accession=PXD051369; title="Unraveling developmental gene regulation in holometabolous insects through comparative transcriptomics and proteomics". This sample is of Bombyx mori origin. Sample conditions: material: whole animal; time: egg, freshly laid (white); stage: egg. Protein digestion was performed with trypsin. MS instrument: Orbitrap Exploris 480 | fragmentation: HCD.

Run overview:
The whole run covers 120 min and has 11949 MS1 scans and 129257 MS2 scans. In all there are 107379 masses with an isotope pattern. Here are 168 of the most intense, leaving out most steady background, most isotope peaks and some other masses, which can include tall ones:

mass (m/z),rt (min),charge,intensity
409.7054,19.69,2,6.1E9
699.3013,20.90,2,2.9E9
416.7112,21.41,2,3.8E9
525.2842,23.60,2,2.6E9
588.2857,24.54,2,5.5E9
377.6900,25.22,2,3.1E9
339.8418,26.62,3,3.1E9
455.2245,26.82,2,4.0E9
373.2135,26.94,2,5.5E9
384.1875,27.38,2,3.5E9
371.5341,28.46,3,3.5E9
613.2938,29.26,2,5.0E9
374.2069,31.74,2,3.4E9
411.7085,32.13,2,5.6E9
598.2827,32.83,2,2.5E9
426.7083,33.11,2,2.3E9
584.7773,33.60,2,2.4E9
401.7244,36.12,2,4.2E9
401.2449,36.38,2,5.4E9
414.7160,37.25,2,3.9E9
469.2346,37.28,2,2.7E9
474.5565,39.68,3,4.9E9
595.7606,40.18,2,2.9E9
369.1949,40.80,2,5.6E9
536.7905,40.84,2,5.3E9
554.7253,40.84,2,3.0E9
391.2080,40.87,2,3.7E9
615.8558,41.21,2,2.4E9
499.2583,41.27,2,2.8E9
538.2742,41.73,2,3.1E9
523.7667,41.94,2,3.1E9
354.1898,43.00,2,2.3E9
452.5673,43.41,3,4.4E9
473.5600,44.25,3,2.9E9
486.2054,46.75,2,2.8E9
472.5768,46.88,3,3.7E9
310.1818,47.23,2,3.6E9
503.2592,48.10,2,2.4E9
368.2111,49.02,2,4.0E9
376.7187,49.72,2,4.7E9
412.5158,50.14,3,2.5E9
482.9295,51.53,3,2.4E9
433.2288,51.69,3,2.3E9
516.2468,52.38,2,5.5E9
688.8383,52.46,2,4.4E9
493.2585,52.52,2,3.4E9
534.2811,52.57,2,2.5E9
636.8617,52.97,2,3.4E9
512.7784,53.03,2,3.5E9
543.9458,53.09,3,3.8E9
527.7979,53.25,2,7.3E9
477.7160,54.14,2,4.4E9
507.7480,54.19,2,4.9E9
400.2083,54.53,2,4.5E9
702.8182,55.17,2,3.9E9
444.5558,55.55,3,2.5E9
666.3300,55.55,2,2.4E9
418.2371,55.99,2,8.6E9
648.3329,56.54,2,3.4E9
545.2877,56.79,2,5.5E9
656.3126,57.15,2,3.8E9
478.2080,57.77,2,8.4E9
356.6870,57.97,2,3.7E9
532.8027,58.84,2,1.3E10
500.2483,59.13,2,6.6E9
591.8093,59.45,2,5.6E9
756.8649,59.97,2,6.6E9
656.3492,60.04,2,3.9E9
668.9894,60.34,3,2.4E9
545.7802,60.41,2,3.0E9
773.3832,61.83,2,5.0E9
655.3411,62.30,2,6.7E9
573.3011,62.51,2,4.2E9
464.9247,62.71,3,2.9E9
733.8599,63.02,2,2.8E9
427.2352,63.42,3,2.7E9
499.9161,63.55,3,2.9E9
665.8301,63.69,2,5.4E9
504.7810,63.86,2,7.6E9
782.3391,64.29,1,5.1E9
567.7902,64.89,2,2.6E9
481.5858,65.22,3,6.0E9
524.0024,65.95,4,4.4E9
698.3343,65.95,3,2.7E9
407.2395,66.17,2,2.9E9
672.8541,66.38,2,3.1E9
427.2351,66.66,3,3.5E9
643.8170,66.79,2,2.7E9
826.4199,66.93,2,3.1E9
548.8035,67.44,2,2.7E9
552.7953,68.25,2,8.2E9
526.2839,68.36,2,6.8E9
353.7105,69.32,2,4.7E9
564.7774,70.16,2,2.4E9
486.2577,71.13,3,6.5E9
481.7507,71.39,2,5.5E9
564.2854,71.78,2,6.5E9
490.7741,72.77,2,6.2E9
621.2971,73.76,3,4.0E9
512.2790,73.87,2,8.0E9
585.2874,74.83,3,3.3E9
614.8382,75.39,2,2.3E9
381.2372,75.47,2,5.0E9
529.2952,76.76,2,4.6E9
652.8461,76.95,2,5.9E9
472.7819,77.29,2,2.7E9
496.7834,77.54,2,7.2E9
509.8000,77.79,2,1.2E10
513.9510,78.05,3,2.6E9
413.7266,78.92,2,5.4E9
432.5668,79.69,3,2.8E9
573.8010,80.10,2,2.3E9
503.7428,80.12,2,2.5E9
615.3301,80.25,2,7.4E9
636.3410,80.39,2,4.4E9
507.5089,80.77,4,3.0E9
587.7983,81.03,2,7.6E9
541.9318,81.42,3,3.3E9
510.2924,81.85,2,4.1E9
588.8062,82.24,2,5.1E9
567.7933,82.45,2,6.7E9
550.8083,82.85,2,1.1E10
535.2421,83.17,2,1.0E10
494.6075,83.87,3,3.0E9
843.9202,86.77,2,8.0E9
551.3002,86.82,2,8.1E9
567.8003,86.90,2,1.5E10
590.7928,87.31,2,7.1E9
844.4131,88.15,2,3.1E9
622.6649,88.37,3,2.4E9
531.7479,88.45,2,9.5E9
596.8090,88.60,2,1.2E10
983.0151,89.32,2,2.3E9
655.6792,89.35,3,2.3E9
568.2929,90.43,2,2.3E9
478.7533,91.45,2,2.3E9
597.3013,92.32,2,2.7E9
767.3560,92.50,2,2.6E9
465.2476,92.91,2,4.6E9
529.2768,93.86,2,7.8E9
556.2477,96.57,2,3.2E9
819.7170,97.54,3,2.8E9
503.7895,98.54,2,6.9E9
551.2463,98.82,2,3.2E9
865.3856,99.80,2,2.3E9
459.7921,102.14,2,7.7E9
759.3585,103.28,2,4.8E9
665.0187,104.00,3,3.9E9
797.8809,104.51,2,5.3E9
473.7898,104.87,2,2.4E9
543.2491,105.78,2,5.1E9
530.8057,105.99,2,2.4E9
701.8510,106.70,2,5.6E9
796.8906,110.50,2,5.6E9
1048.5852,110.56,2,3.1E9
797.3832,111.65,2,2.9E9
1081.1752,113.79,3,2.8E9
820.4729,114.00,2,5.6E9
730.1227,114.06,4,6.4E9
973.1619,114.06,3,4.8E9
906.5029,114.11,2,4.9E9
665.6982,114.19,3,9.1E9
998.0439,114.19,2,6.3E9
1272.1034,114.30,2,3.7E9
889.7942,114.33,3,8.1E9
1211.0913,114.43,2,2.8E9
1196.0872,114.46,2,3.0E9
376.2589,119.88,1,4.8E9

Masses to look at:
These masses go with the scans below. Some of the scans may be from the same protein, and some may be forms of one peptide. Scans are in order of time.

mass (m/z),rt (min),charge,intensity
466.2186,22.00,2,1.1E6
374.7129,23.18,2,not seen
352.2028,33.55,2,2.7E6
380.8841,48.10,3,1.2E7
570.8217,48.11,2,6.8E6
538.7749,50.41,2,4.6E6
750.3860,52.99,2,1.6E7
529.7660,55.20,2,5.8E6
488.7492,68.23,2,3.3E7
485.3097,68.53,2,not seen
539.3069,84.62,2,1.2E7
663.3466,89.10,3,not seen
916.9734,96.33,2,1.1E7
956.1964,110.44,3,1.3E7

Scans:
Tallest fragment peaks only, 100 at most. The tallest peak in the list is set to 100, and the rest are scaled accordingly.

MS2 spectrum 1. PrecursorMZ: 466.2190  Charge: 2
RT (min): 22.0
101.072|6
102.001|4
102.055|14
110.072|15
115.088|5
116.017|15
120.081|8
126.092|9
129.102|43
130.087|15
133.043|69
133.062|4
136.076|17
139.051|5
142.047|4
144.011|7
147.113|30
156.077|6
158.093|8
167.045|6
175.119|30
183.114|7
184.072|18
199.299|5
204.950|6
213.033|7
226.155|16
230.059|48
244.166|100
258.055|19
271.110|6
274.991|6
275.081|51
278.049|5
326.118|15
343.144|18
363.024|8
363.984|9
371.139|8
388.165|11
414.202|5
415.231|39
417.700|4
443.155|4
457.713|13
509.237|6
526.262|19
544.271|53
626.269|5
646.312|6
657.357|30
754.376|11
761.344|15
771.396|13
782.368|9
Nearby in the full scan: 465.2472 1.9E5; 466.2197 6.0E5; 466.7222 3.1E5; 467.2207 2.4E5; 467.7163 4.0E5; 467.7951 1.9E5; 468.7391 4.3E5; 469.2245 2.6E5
Best hit: C(cam)NIEGNPK
Estimated confidence: 99%
Alternatives: none
Peak labels:
102.055  E immonium
129.102  y1-H2O
130.087  y1-NH3
133.043  a1
147.113  y1
226.155  y2-H2O
244.166  y2
258.055  b2-NH3
275.081  b2
371.139  b3-NH3
388.165  b3
414.202  int NIEG
415.231  y4
526.262  y5-H2O
544.271  y5
657.357  y6
754.376  y7-NH3
771.396  y7

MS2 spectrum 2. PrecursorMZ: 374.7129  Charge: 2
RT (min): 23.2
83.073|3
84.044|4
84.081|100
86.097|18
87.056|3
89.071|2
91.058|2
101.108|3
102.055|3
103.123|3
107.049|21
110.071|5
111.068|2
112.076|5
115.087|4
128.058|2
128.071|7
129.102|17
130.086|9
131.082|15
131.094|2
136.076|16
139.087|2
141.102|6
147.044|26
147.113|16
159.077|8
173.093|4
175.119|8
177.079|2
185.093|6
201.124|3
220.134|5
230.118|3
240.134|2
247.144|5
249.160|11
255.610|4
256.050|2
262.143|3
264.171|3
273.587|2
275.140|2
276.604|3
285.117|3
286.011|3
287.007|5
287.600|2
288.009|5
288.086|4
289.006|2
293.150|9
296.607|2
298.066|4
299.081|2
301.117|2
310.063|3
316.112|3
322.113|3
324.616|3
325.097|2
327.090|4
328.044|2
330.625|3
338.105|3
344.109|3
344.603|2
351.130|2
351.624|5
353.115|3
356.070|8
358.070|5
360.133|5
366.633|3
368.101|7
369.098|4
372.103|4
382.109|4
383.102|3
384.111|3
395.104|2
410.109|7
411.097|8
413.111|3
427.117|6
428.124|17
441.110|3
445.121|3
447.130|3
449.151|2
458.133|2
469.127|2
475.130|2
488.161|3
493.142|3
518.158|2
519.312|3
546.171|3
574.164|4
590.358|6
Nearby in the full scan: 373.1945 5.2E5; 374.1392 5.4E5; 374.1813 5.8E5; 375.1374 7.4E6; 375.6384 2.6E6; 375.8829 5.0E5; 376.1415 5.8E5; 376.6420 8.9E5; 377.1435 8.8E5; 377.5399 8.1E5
Best hit: no peptide assigned

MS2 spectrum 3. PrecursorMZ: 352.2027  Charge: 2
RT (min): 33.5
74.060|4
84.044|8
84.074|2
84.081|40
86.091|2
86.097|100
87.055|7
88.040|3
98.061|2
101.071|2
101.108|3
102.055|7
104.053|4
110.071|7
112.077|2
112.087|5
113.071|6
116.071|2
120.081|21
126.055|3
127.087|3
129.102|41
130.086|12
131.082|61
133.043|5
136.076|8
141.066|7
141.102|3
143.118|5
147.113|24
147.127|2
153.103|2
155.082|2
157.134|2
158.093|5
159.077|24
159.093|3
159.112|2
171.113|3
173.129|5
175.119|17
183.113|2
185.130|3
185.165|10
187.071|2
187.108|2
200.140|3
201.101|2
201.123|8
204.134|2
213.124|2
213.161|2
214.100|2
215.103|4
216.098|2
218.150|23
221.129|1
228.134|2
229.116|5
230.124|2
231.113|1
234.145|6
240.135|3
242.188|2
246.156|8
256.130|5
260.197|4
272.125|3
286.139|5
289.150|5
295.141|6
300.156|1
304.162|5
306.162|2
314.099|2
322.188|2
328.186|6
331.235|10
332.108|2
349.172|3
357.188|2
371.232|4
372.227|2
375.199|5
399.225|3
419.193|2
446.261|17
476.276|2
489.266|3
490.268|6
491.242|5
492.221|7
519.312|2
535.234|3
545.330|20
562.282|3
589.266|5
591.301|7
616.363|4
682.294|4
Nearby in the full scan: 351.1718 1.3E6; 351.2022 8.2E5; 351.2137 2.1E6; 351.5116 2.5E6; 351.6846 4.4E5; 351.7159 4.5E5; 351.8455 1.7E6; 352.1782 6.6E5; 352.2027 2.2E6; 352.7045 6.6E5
Best hit: SAVDIAK
Estimated confidence: 99%
Alternatives: none
Peak labels:
84.081  K-NH3 immonium
86.097  L/I immonium
88.040  D immonium
101.108  K immonium
129.102  y1-H2O
130.086  y1-NH3
131.082  a2
141.066  b2-H2O
143.118  int AV-CO
147.113  y1
157.134  int IA-CO
159.077  b2
171.113  int AV
185.130  int IA
187.108  int VD-CO
200.140  y2-H2O
201.123  y2-NH3
215.103  int VD
218.150  y2
229.116  int DI
240.135  b3-H2O
286.139  int AVD
300.156  int DIA
328.186  int VDI
331.235  y3
399.225  int AVDI
446.261  y4
545.330  y5
616.363  y6

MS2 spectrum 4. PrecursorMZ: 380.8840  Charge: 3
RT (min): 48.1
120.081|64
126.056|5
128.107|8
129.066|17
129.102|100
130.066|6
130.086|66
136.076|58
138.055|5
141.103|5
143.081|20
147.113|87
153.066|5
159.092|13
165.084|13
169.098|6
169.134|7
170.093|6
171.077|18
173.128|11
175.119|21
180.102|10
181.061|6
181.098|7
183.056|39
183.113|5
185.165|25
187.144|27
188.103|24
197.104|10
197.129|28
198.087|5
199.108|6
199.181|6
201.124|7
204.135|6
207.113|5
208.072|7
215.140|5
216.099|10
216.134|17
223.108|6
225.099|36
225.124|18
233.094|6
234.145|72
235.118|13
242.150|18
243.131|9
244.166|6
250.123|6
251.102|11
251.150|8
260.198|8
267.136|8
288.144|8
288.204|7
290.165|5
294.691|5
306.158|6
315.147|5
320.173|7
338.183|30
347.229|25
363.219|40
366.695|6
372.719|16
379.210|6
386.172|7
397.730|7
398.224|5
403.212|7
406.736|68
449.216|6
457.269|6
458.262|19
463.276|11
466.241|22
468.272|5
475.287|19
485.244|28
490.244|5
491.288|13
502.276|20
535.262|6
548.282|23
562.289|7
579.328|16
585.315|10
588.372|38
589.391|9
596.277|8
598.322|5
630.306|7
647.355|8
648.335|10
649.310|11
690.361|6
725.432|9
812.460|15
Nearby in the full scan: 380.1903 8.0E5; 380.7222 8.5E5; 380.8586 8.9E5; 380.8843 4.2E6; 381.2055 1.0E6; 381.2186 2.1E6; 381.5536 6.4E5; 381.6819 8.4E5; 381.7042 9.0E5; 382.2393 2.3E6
Best hit: NTLSHLQISK
Estimated confidence: 99%
Alternatives: none
Peak labels:
129.102  y1-H2O
130.086  y1-NH3
147.113  y1
188.103  a2
198.087  b2-H2O
216.099  b2
216.134  y2-H2O
234.145  y2
294.691  y5^2
320.173  int LSH-H2O
338.183  int LSH
347.229  y3
363.219  y6^2
379.210  int HLQ
397.730  y7-H2O^2
398.224  y7-NH3^2
406.736  y7^2
458.262  y4-NH3
463.276  y8^2
466.241  int SHLQ
475.287  y4
535.262  b5-H2O
588.372  y5
725.432  y6
812.460  y7

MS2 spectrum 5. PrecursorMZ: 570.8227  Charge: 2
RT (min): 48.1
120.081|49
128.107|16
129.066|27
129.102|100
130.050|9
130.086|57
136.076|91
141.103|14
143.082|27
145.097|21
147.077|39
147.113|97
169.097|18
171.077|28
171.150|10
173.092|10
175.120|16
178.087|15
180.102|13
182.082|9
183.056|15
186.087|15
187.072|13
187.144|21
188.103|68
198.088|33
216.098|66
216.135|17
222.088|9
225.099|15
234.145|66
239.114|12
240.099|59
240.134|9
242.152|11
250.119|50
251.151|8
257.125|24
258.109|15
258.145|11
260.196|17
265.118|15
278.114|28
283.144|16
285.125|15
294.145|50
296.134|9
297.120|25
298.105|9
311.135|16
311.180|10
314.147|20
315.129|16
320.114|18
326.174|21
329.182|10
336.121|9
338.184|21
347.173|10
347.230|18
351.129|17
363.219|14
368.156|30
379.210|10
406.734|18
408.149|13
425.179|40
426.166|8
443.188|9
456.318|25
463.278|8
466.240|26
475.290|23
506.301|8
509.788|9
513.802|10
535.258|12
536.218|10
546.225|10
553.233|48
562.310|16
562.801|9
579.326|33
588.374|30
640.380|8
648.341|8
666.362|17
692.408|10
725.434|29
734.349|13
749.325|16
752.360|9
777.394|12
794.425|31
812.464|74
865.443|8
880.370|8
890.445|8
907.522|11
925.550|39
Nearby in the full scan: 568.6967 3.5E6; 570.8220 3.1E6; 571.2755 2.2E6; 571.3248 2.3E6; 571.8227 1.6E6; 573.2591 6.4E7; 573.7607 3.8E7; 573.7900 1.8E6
Same neutral mass as scan 4, in a different charge state and at about the same time. Recurring here: that scan's y3, y4, y5, y6, y6^2, y7, y7^2 and y8^2.
Best hit: NTLSHLQISK
Estimated confidence: 99%
Alternatives: none
Peak labels:
129.102  y1-H2O
130.086  y1-NH3
147.113  y1
188.103  a2
198.088  b2-H2O
216.098  b2
216.135  y2-H2O
234.145  y2
329.182  b3
338.184  int LSH
347.230  y3
363.219  y6^2
379.210  int HLQ
406.734  y7^2
463.278  y8^2
466.240  int SHLQ
475.290  y4
513.802  y9^2
535.258  b5-H2O
562.310  precursor-NH3^2
588.374  y5
648.341  b6-H2O
666.362  b6
725.434  y6
777.394  b7-NH3
794.425  b7
812.464  y7
925.550  y8

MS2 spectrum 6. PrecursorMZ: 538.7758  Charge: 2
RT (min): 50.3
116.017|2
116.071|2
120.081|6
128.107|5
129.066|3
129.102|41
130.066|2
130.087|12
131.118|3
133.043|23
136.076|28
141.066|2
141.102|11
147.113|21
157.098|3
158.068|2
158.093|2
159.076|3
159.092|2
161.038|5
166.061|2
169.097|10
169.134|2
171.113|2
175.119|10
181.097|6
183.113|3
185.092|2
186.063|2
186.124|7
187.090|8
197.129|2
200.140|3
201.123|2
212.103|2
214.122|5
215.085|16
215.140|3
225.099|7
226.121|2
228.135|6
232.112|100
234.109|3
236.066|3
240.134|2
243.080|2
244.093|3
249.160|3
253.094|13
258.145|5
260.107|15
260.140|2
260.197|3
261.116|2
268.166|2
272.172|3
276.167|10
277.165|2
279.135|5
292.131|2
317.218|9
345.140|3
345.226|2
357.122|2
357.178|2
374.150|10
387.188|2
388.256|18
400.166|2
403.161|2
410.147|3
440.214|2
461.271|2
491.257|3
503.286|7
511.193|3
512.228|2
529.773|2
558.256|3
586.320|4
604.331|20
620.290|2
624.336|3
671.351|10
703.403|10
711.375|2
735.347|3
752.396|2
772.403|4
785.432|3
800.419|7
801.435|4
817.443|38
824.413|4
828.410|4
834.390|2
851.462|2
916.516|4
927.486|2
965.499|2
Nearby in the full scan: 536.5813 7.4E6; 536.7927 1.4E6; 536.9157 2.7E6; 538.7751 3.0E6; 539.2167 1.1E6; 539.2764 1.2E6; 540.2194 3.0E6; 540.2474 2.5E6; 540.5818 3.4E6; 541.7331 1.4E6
Best hit: C(cam)VNVTDAGLK
Estimated confidence: 99%
Alternatives: none
Peak labels:
129.066  int AG
129.102  y1-H2O
130.087  y1-NH3
133.043  a1
147.113  y1
171.113  int GL
183.113  int VT-H2O
201.123  int VT
232.112  a2
244.093  int DAG
260.107  b2
260.197  y2
317.218  y3
345.140  int TDAG
357.122  b3-NH3
357.178  int DAGL
374.150  b3
387.188  int VTDA
388.256  y4
503.286  y5
529.773  precursor-H2O^2
586.320  y6-H2O
604.331  y6
703.403  y7
800.419  y8-NH3
817.443  y8
916.516  y9

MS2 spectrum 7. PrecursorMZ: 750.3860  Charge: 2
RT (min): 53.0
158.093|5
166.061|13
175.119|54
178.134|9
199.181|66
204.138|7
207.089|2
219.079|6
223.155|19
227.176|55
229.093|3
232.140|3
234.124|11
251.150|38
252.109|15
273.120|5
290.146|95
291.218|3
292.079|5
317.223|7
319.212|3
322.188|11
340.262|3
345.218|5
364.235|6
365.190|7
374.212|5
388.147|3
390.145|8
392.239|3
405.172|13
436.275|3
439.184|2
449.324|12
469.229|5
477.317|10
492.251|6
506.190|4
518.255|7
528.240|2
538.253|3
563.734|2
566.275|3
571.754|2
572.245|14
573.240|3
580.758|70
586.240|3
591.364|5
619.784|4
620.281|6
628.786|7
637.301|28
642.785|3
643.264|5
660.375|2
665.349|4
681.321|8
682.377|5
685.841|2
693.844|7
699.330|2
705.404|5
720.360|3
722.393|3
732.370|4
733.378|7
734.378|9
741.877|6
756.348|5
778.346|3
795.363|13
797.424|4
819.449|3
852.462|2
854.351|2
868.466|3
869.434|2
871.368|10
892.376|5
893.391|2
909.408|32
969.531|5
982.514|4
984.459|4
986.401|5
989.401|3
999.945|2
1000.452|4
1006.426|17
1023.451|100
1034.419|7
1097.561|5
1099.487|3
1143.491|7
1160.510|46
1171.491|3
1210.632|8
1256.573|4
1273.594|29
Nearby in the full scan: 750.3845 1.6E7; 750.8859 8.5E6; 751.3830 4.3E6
Best hit: IILHNNNYIDDR
Estimated confidence: 99%
Alternatives: none
Peak labels:
158.093  y1-NH3
175.119  y1
199.181  a2
223.155  int LH-CO
227.176  b2
229.093  int NN
251.150  int LH
252.109  int HN
273.120  y2-NH3
290.146  y2
340.262  b3
364.235  int ILH
388.147  y3-NH3
405.172  y3
449.324  a4
477.317  b4
518.255  y4
571.754  y9-H2O^2
572.245  y9-NH3^2
580.758  y9^2
591.364  b5
628.786  y10-NH3^2
637.301  y10^2
681.321  y5
693.844  y11^2
705.404  b6
741.877  precursor-NH3^2
795.363  y6
819.449  b7
892.376  y7-NH3
909.408  y7
982.514  b8
1006.426  y8-NH3
1023.451  y8
1143.491  y9-NH3
1160.510  y9
1210.632  b10
1256.573  y10-NH3
1273.594  y10

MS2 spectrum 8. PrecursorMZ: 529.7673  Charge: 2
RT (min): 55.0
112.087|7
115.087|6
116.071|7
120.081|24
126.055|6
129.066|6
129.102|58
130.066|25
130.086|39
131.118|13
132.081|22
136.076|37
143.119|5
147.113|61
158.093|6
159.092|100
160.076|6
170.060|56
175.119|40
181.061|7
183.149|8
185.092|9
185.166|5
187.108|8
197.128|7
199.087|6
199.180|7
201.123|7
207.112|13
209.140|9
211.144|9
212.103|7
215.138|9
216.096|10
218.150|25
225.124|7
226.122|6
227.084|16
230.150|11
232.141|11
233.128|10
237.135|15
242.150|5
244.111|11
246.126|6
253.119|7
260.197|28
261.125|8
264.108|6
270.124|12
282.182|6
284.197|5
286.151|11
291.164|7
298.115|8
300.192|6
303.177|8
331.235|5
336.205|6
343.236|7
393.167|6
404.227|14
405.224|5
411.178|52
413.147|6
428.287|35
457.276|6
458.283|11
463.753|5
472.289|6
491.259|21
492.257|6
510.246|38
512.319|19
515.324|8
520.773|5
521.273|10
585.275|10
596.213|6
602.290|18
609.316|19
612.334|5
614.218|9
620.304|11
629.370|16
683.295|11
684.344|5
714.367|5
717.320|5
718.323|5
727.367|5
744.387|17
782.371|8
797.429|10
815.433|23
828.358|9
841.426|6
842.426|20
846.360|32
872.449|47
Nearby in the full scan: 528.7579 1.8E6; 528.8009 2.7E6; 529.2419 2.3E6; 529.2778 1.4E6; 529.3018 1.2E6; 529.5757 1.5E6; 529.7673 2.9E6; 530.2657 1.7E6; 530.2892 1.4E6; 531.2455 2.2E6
Best hit: WGADNSPLAK
Estimated confidence: 99%
Alternatives: none
Peak labels:
129.102  y1-H2O
130.086  y1-NH3
147.113  y1
159.092  W immonium
201.123  y2-NH3
218.150  y2
244.111  b2
282.182  int PLA
331.235  y3
428.287  y4
515.324  y5
612.334  y6-NH3
614.218  b6-NH3
629.370  y6
727.367  y7-NH3
744.387  y7
797.429  y8-H2O
815.433  y8
872.449  y9

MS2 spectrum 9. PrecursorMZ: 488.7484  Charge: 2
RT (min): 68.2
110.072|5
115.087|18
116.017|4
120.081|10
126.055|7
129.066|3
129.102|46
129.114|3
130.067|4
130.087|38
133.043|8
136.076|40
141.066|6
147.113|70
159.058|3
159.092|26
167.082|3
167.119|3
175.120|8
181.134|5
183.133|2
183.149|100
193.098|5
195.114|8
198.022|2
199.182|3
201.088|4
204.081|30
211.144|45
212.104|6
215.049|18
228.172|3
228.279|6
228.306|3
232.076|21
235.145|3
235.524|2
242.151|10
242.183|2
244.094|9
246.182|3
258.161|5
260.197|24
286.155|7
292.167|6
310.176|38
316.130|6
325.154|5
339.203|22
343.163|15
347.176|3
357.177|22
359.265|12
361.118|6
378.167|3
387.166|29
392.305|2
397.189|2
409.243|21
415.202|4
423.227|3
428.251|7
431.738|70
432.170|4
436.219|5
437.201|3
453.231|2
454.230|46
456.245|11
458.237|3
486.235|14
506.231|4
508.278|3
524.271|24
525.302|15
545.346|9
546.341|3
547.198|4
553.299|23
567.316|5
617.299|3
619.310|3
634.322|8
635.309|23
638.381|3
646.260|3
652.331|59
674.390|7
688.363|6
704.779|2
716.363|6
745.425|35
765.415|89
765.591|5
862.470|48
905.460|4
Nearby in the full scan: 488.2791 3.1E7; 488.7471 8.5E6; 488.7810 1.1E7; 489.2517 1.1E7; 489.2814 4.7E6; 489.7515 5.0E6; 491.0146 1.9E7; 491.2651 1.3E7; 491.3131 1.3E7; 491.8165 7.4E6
Best hit: AC(cam)AEWVLK
Estimated confidence: 99%
Alternatives: none
Peak labels:
129.102  y1-H2O
130.087  y1-NH3
133.043  C(cam) immonium
147.113  y1
159.092  W immonium
204.081  a2
232.076  b2
260.197  y2
359.265  y3
453.231  y7^2
545.346  y4
674.390  y5
745.425  y6
905.460  y7

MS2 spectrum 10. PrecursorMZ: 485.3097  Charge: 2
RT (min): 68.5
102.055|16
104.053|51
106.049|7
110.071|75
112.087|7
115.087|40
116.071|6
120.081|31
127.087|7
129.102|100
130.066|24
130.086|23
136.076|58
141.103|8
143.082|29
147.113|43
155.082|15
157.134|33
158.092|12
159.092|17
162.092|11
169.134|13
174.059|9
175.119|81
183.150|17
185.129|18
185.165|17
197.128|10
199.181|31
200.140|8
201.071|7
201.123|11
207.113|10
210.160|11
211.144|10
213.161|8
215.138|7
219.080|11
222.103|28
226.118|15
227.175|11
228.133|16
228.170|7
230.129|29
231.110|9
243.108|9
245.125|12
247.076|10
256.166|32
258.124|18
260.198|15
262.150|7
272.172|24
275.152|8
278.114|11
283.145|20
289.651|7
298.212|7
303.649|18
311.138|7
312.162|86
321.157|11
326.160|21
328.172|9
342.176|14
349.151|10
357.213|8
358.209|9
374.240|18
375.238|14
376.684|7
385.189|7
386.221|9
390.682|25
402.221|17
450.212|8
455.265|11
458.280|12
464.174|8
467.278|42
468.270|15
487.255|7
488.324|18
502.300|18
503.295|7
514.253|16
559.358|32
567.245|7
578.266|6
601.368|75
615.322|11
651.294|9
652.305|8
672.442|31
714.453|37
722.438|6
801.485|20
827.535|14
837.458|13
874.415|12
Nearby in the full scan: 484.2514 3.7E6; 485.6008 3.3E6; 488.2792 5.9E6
Best hit: AALIVQNLK
Estimated confidence: 99%
Alternatives: none
Peak labels:
115.087  a2
129.102  y1-H2O
130.086  y1-NH3
143.082  b2
147.113  y1
228.170  a3
256.166  b3
260.198  y2
357.213  y3-NH3
374.240  y3
502.300  y4
601.368  y5
714.453  y6
827.535  y7

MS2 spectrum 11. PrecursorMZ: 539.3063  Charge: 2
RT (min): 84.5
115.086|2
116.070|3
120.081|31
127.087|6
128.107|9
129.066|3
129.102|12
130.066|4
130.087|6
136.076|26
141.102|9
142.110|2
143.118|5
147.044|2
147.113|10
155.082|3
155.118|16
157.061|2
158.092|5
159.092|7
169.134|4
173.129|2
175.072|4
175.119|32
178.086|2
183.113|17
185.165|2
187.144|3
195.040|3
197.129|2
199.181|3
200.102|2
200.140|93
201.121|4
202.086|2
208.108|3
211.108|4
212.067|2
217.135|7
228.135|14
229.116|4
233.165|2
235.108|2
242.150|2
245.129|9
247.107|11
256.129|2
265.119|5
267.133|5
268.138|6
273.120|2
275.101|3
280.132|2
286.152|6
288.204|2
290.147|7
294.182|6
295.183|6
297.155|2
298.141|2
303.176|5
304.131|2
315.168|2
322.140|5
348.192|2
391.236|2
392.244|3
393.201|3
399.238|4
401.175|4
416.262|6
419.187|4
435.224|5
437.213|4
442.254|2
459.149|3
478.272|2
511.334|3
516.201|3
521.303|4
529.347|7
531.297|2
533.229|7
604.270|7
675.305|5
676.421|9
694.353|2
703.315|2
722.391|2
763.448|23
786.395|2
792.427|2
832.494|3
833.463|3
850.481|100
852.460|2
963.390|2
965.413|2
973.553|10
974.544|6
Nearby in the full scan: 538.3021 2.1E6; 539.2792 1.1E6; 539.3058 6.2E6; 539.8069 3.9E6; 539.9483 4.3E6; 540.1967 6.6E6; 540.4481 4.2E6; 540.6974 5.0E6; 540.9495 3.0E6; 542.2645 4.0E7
Best hit: NISSFLIQR
Estimated confidence: 99%
Alternatives: none
Peak labels:
120.081  F immonium
157.061  int SS-H2O
158.092  y1-NH3
175.072  int SS
175.119  y1
200.140  a2
211.108  b2-NH3
228.135  b2
235.108  int SF
242.150  int IQ
286.152  y2-NH3
297.155  b3-H2O
298.141  b3-NH3
303.176  y2
304.131  int SSF-H2O
315.168  b3
322.140  int SSF
348.192  int SFL
399.238  y3-NH3
416.262  y3
435.224  int ISSF
511.334  y4-H2O
529.347  y4
676.421  y5
763.448  y6
833.463  y7-NH3
850.481  y7

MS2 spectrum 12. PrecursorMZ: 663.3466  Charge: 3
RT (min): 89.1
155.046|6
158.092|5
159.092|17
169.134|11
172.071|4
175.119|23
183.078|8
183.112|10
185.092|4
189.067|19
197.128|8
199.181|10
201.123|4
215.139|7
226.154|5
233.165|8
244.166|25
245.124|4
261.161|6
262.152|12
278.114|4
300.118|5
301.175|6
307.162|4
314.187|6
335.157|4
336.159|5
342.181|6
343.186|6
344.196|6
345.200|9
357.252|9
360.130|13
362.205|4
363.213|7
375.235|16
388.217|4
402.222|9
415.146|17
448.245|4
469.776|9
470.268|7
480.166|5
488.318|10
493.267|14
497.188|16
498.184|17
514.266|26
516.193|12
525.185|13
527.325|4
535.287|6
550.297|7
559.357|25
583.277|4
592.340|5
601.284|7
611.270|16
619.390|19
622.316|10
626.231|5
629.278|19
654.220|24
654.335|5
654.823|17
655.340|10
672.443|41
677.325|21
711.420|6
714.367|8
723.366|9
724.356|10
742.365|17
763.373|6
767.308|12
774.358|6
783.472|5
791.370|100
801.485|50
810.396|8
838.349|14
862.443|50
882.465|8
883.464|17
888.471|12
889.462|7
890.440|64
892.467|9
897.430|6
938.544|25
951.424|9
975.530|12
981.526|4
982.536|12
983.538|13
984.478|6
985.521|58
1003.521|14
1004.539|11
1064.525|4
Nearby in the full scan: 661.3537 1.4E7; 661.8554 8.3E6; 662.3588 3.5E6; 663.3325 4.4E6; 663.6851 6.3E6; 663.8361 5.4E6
Best hit: RIEDYNVLPSDDTILPK
Estimated confidence: 99%
Alternatives: none
Peak labels:
226.154  y2-H2O
244.166  y2
300.118  int PSD
357.252  y3
415.146  int PSDD
493.267  y9^2
514.266  b4
516.193  int PSDDT
629.278  int PSDDTI
677.325  b5
763.373  a6
791.370  b6
862.443  a7
888.471  y8
890.440  b7
975.530  a8
985.521  y9
1003.521  b8

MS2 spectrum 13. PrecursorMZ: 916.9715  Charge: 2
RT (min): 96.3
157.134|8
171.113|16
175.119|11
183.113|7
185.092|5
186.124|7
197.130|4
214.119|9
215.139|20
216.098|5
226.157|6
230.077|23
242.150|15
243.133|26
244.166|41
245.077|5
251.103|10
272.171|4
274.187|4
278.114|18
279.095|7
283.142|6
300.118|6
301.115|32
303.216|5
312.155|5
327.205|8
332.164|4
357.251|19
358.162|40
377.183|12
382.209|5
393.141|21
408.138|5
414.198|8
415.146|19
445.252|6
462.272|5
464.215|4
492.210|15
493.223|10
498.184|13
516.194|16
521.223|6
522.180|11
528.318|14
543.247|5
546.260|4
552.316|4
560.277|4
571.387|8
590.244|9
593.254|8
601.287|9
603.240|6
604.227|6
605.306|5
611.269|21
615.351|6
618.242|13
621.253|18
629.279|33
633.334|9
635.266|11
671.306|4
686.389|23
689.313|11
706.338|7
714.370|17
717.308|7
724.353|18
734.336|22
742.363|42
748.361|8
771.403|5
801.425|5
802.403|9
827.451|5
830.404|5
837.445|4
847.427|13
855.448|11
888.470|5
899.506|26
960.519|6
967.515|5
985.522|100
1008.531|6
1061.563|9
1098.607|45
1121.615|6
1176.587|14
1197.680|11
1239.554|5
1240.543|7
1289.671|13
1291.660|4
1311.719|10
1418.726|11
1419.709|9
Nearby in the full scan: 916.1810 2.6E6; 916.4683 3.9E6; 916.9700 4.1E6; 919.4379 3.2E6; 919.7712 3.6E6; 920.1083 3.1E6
Best hit: IEDYNVLPSDDTILPK with an M+1 precursor
Estimated confidence: 99%
Alternatives: none
Peak labels:
215.139  a2
226.157  y2-H2O
243.133  b2
244.166  y2
300.118  int PSD
327.205  int NVL
357.251  y3
358.162  b3
377.183  int YNV
393.141  int DYN
415.146  int PSDD
492.210  int DYNV
516.194  int PSDDT
521.223  b4
522.180  int EDYN
571.387  y5
618.242  b5-NH3
629.279  int PSDDTI
635.266  b5
706.338  a6
717.308  b6-NH3
734.336  b6
801.425  y7
830.404  b7-NH3
847.427  b7
888.470  y8
967.515  y9-H2O
985.522  y9
1098.607  y10
1197.680  y11
1311.719  y12

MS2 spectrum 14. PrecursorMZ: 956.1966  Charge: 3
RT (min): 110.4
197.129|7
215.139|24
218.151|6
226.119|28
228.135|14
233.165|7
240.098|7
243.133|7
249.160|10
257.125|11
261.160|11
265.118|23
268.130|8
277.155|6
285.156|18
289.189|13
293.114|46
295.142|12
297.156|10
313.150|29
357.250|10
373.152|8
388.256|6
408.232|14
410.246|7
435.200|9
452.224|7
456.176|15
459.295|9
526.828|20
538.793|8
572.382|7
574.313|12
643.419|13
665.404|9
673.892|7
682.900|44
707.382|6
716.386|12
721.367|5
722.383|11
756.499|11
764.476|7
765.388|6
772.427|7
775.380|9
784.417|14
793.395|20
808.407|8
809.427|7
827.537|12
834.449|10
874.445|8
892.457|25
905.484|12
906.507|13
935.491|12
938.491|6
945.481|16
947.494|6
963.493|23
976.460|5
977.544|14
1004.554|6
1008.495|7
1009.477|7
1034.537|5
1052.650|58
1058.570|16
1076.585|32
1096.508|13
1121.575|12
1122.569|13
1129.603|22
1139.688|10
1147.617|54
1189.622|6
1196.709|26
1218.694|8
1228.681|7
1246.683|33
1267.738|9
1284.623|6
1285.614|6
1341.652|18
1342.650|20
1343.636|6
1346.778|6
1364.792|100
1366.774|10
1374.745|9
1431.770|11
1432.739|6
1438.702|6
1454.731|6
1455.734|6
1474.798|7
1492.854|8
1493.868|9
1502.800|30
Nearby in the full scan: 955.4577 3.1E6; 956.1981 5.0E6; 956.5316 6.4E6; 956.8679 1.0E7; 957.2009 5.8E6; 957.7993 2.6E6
Best hit: EIGGDLAHVALAVQGAPAGSPQALALAVAAK
Estimated confidence: 99%
Alternatives: none
Peak labels:
215.139  a2
218.151  y2
226.119  int PQ
228.135  int VQ
243.133  b2
257.125  int QGA
285.156  int VQG
289.189  y3
295.142  int SPQ-H2O
297.156  int PQA
313.150  int SPQ
388.256  y4
459.295  y5
526.828  y11^2
538.793  b11^2
572.382  y6
574.313  b12^2
643.419  y7
673.892  y15-H2O^2
682.900  y15^2
707.382  b15-H2O^2
716.386  b15^2
756.499  y8
765.388  a8
775.380  b8-H2O
793.395  b8
827.537  y9
874.445  b9-H2O
892.457  b9
945.481  b10-H2O
947.494  b21-H2O^2
963.493  b10
1052.650  y11
1058.570  b11-H2O
1076.585  b11
1129.603  b12-H2O
1139.688  y12
1147.617  b12
1196.709  y13
1218.694  a13
1228.681  b13-H2O
1246.683  b13
1267.738  y14
1346.778  y15-H2O
1364.792  y15
1374.745  b14
1431.770  b15
1474.798  a16
1492.854  y17
1493.868  y17 13C
1502.800  b16

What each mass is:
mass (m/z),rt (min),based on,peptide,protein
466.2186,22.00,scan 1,C(cam)NIEGNPK,Mitochondrial ATP synthase regulatory component factor B (A0A8R1WLB2)
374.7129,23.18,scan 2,no label,-
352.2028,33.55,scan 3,SAVDIAK,Ubiquinol-cytochrome c reductase core protein II (Q2F640)
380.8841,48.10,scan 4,NTLSHLQISK,Mitochondrial ATP synthase regulatory component factor B (A0A8R1WLB2)
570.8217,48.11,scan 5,NTLSHLQISK,Mitochondrial ATP synthase regulatory component factor B (A0A8R1WLB2)
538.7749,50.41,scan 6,C(cam)VNVTDAGLK,Mitochondrial ATP synthase regulatory component factor B (A0A8R1WLB2)
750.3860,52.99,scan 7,IILHNNNYIDDR,Mitochondrial ATP synthase regulatory component factor B (A0A8R1WLB2)
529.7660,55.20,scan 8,WGADNSPLAK,Ubiquinol-cytochrome c reductase core protein II (Q2F640)
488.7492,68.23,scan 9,AC(cam)AEWVLK,Mitochondrial ATP synthase regulatory component factor B (A0A8R1WLB2)
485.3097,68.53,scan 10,AALIVQNLK,Ubiquinol-cytochrome c reductase core protein II (Q2F640)
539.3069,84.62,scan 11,NISSFLIQR,Ubiquinol-cytochrome c reductase core protein II (Q2F640)
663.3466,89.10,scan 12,RIEDYNVLPSDDTILPK,Mitochondrial ATP synthase regulatory component factor B (A0A8R1WLB2)
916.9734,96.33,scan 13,IEDYNVLPSDDTILPK with an M+1 precursor,Mitochondrial ATP synthase regulatory component factor B (A0A8R1WLB2)
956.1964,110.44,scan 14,EIGGDLAHVALAVQGAPAGSPQALALAVAAK,Ubiquinol-cytochrome c reductase core protein II (Q2F640)

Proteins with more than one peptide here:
- Scans 1, 4, 5, 6, 7, 9, 12 and 13: 7 peptides of Mitochondrial ATP synthase regulatory component factor B (A0A8R1WLB2). These scans cover residues 81-88, 100-116, 144-155, 165-184 and 220-227 of its 234 residues.
- Scans 3, 8, 10, 11 and 14: 5 peptides of Ubiquinol-cytochrome c reductase core protein II (100127121, Q2F640). These scans cover residues 87-95, 222-230, 252-282, 292-301 and 392-398 of its 437 residues.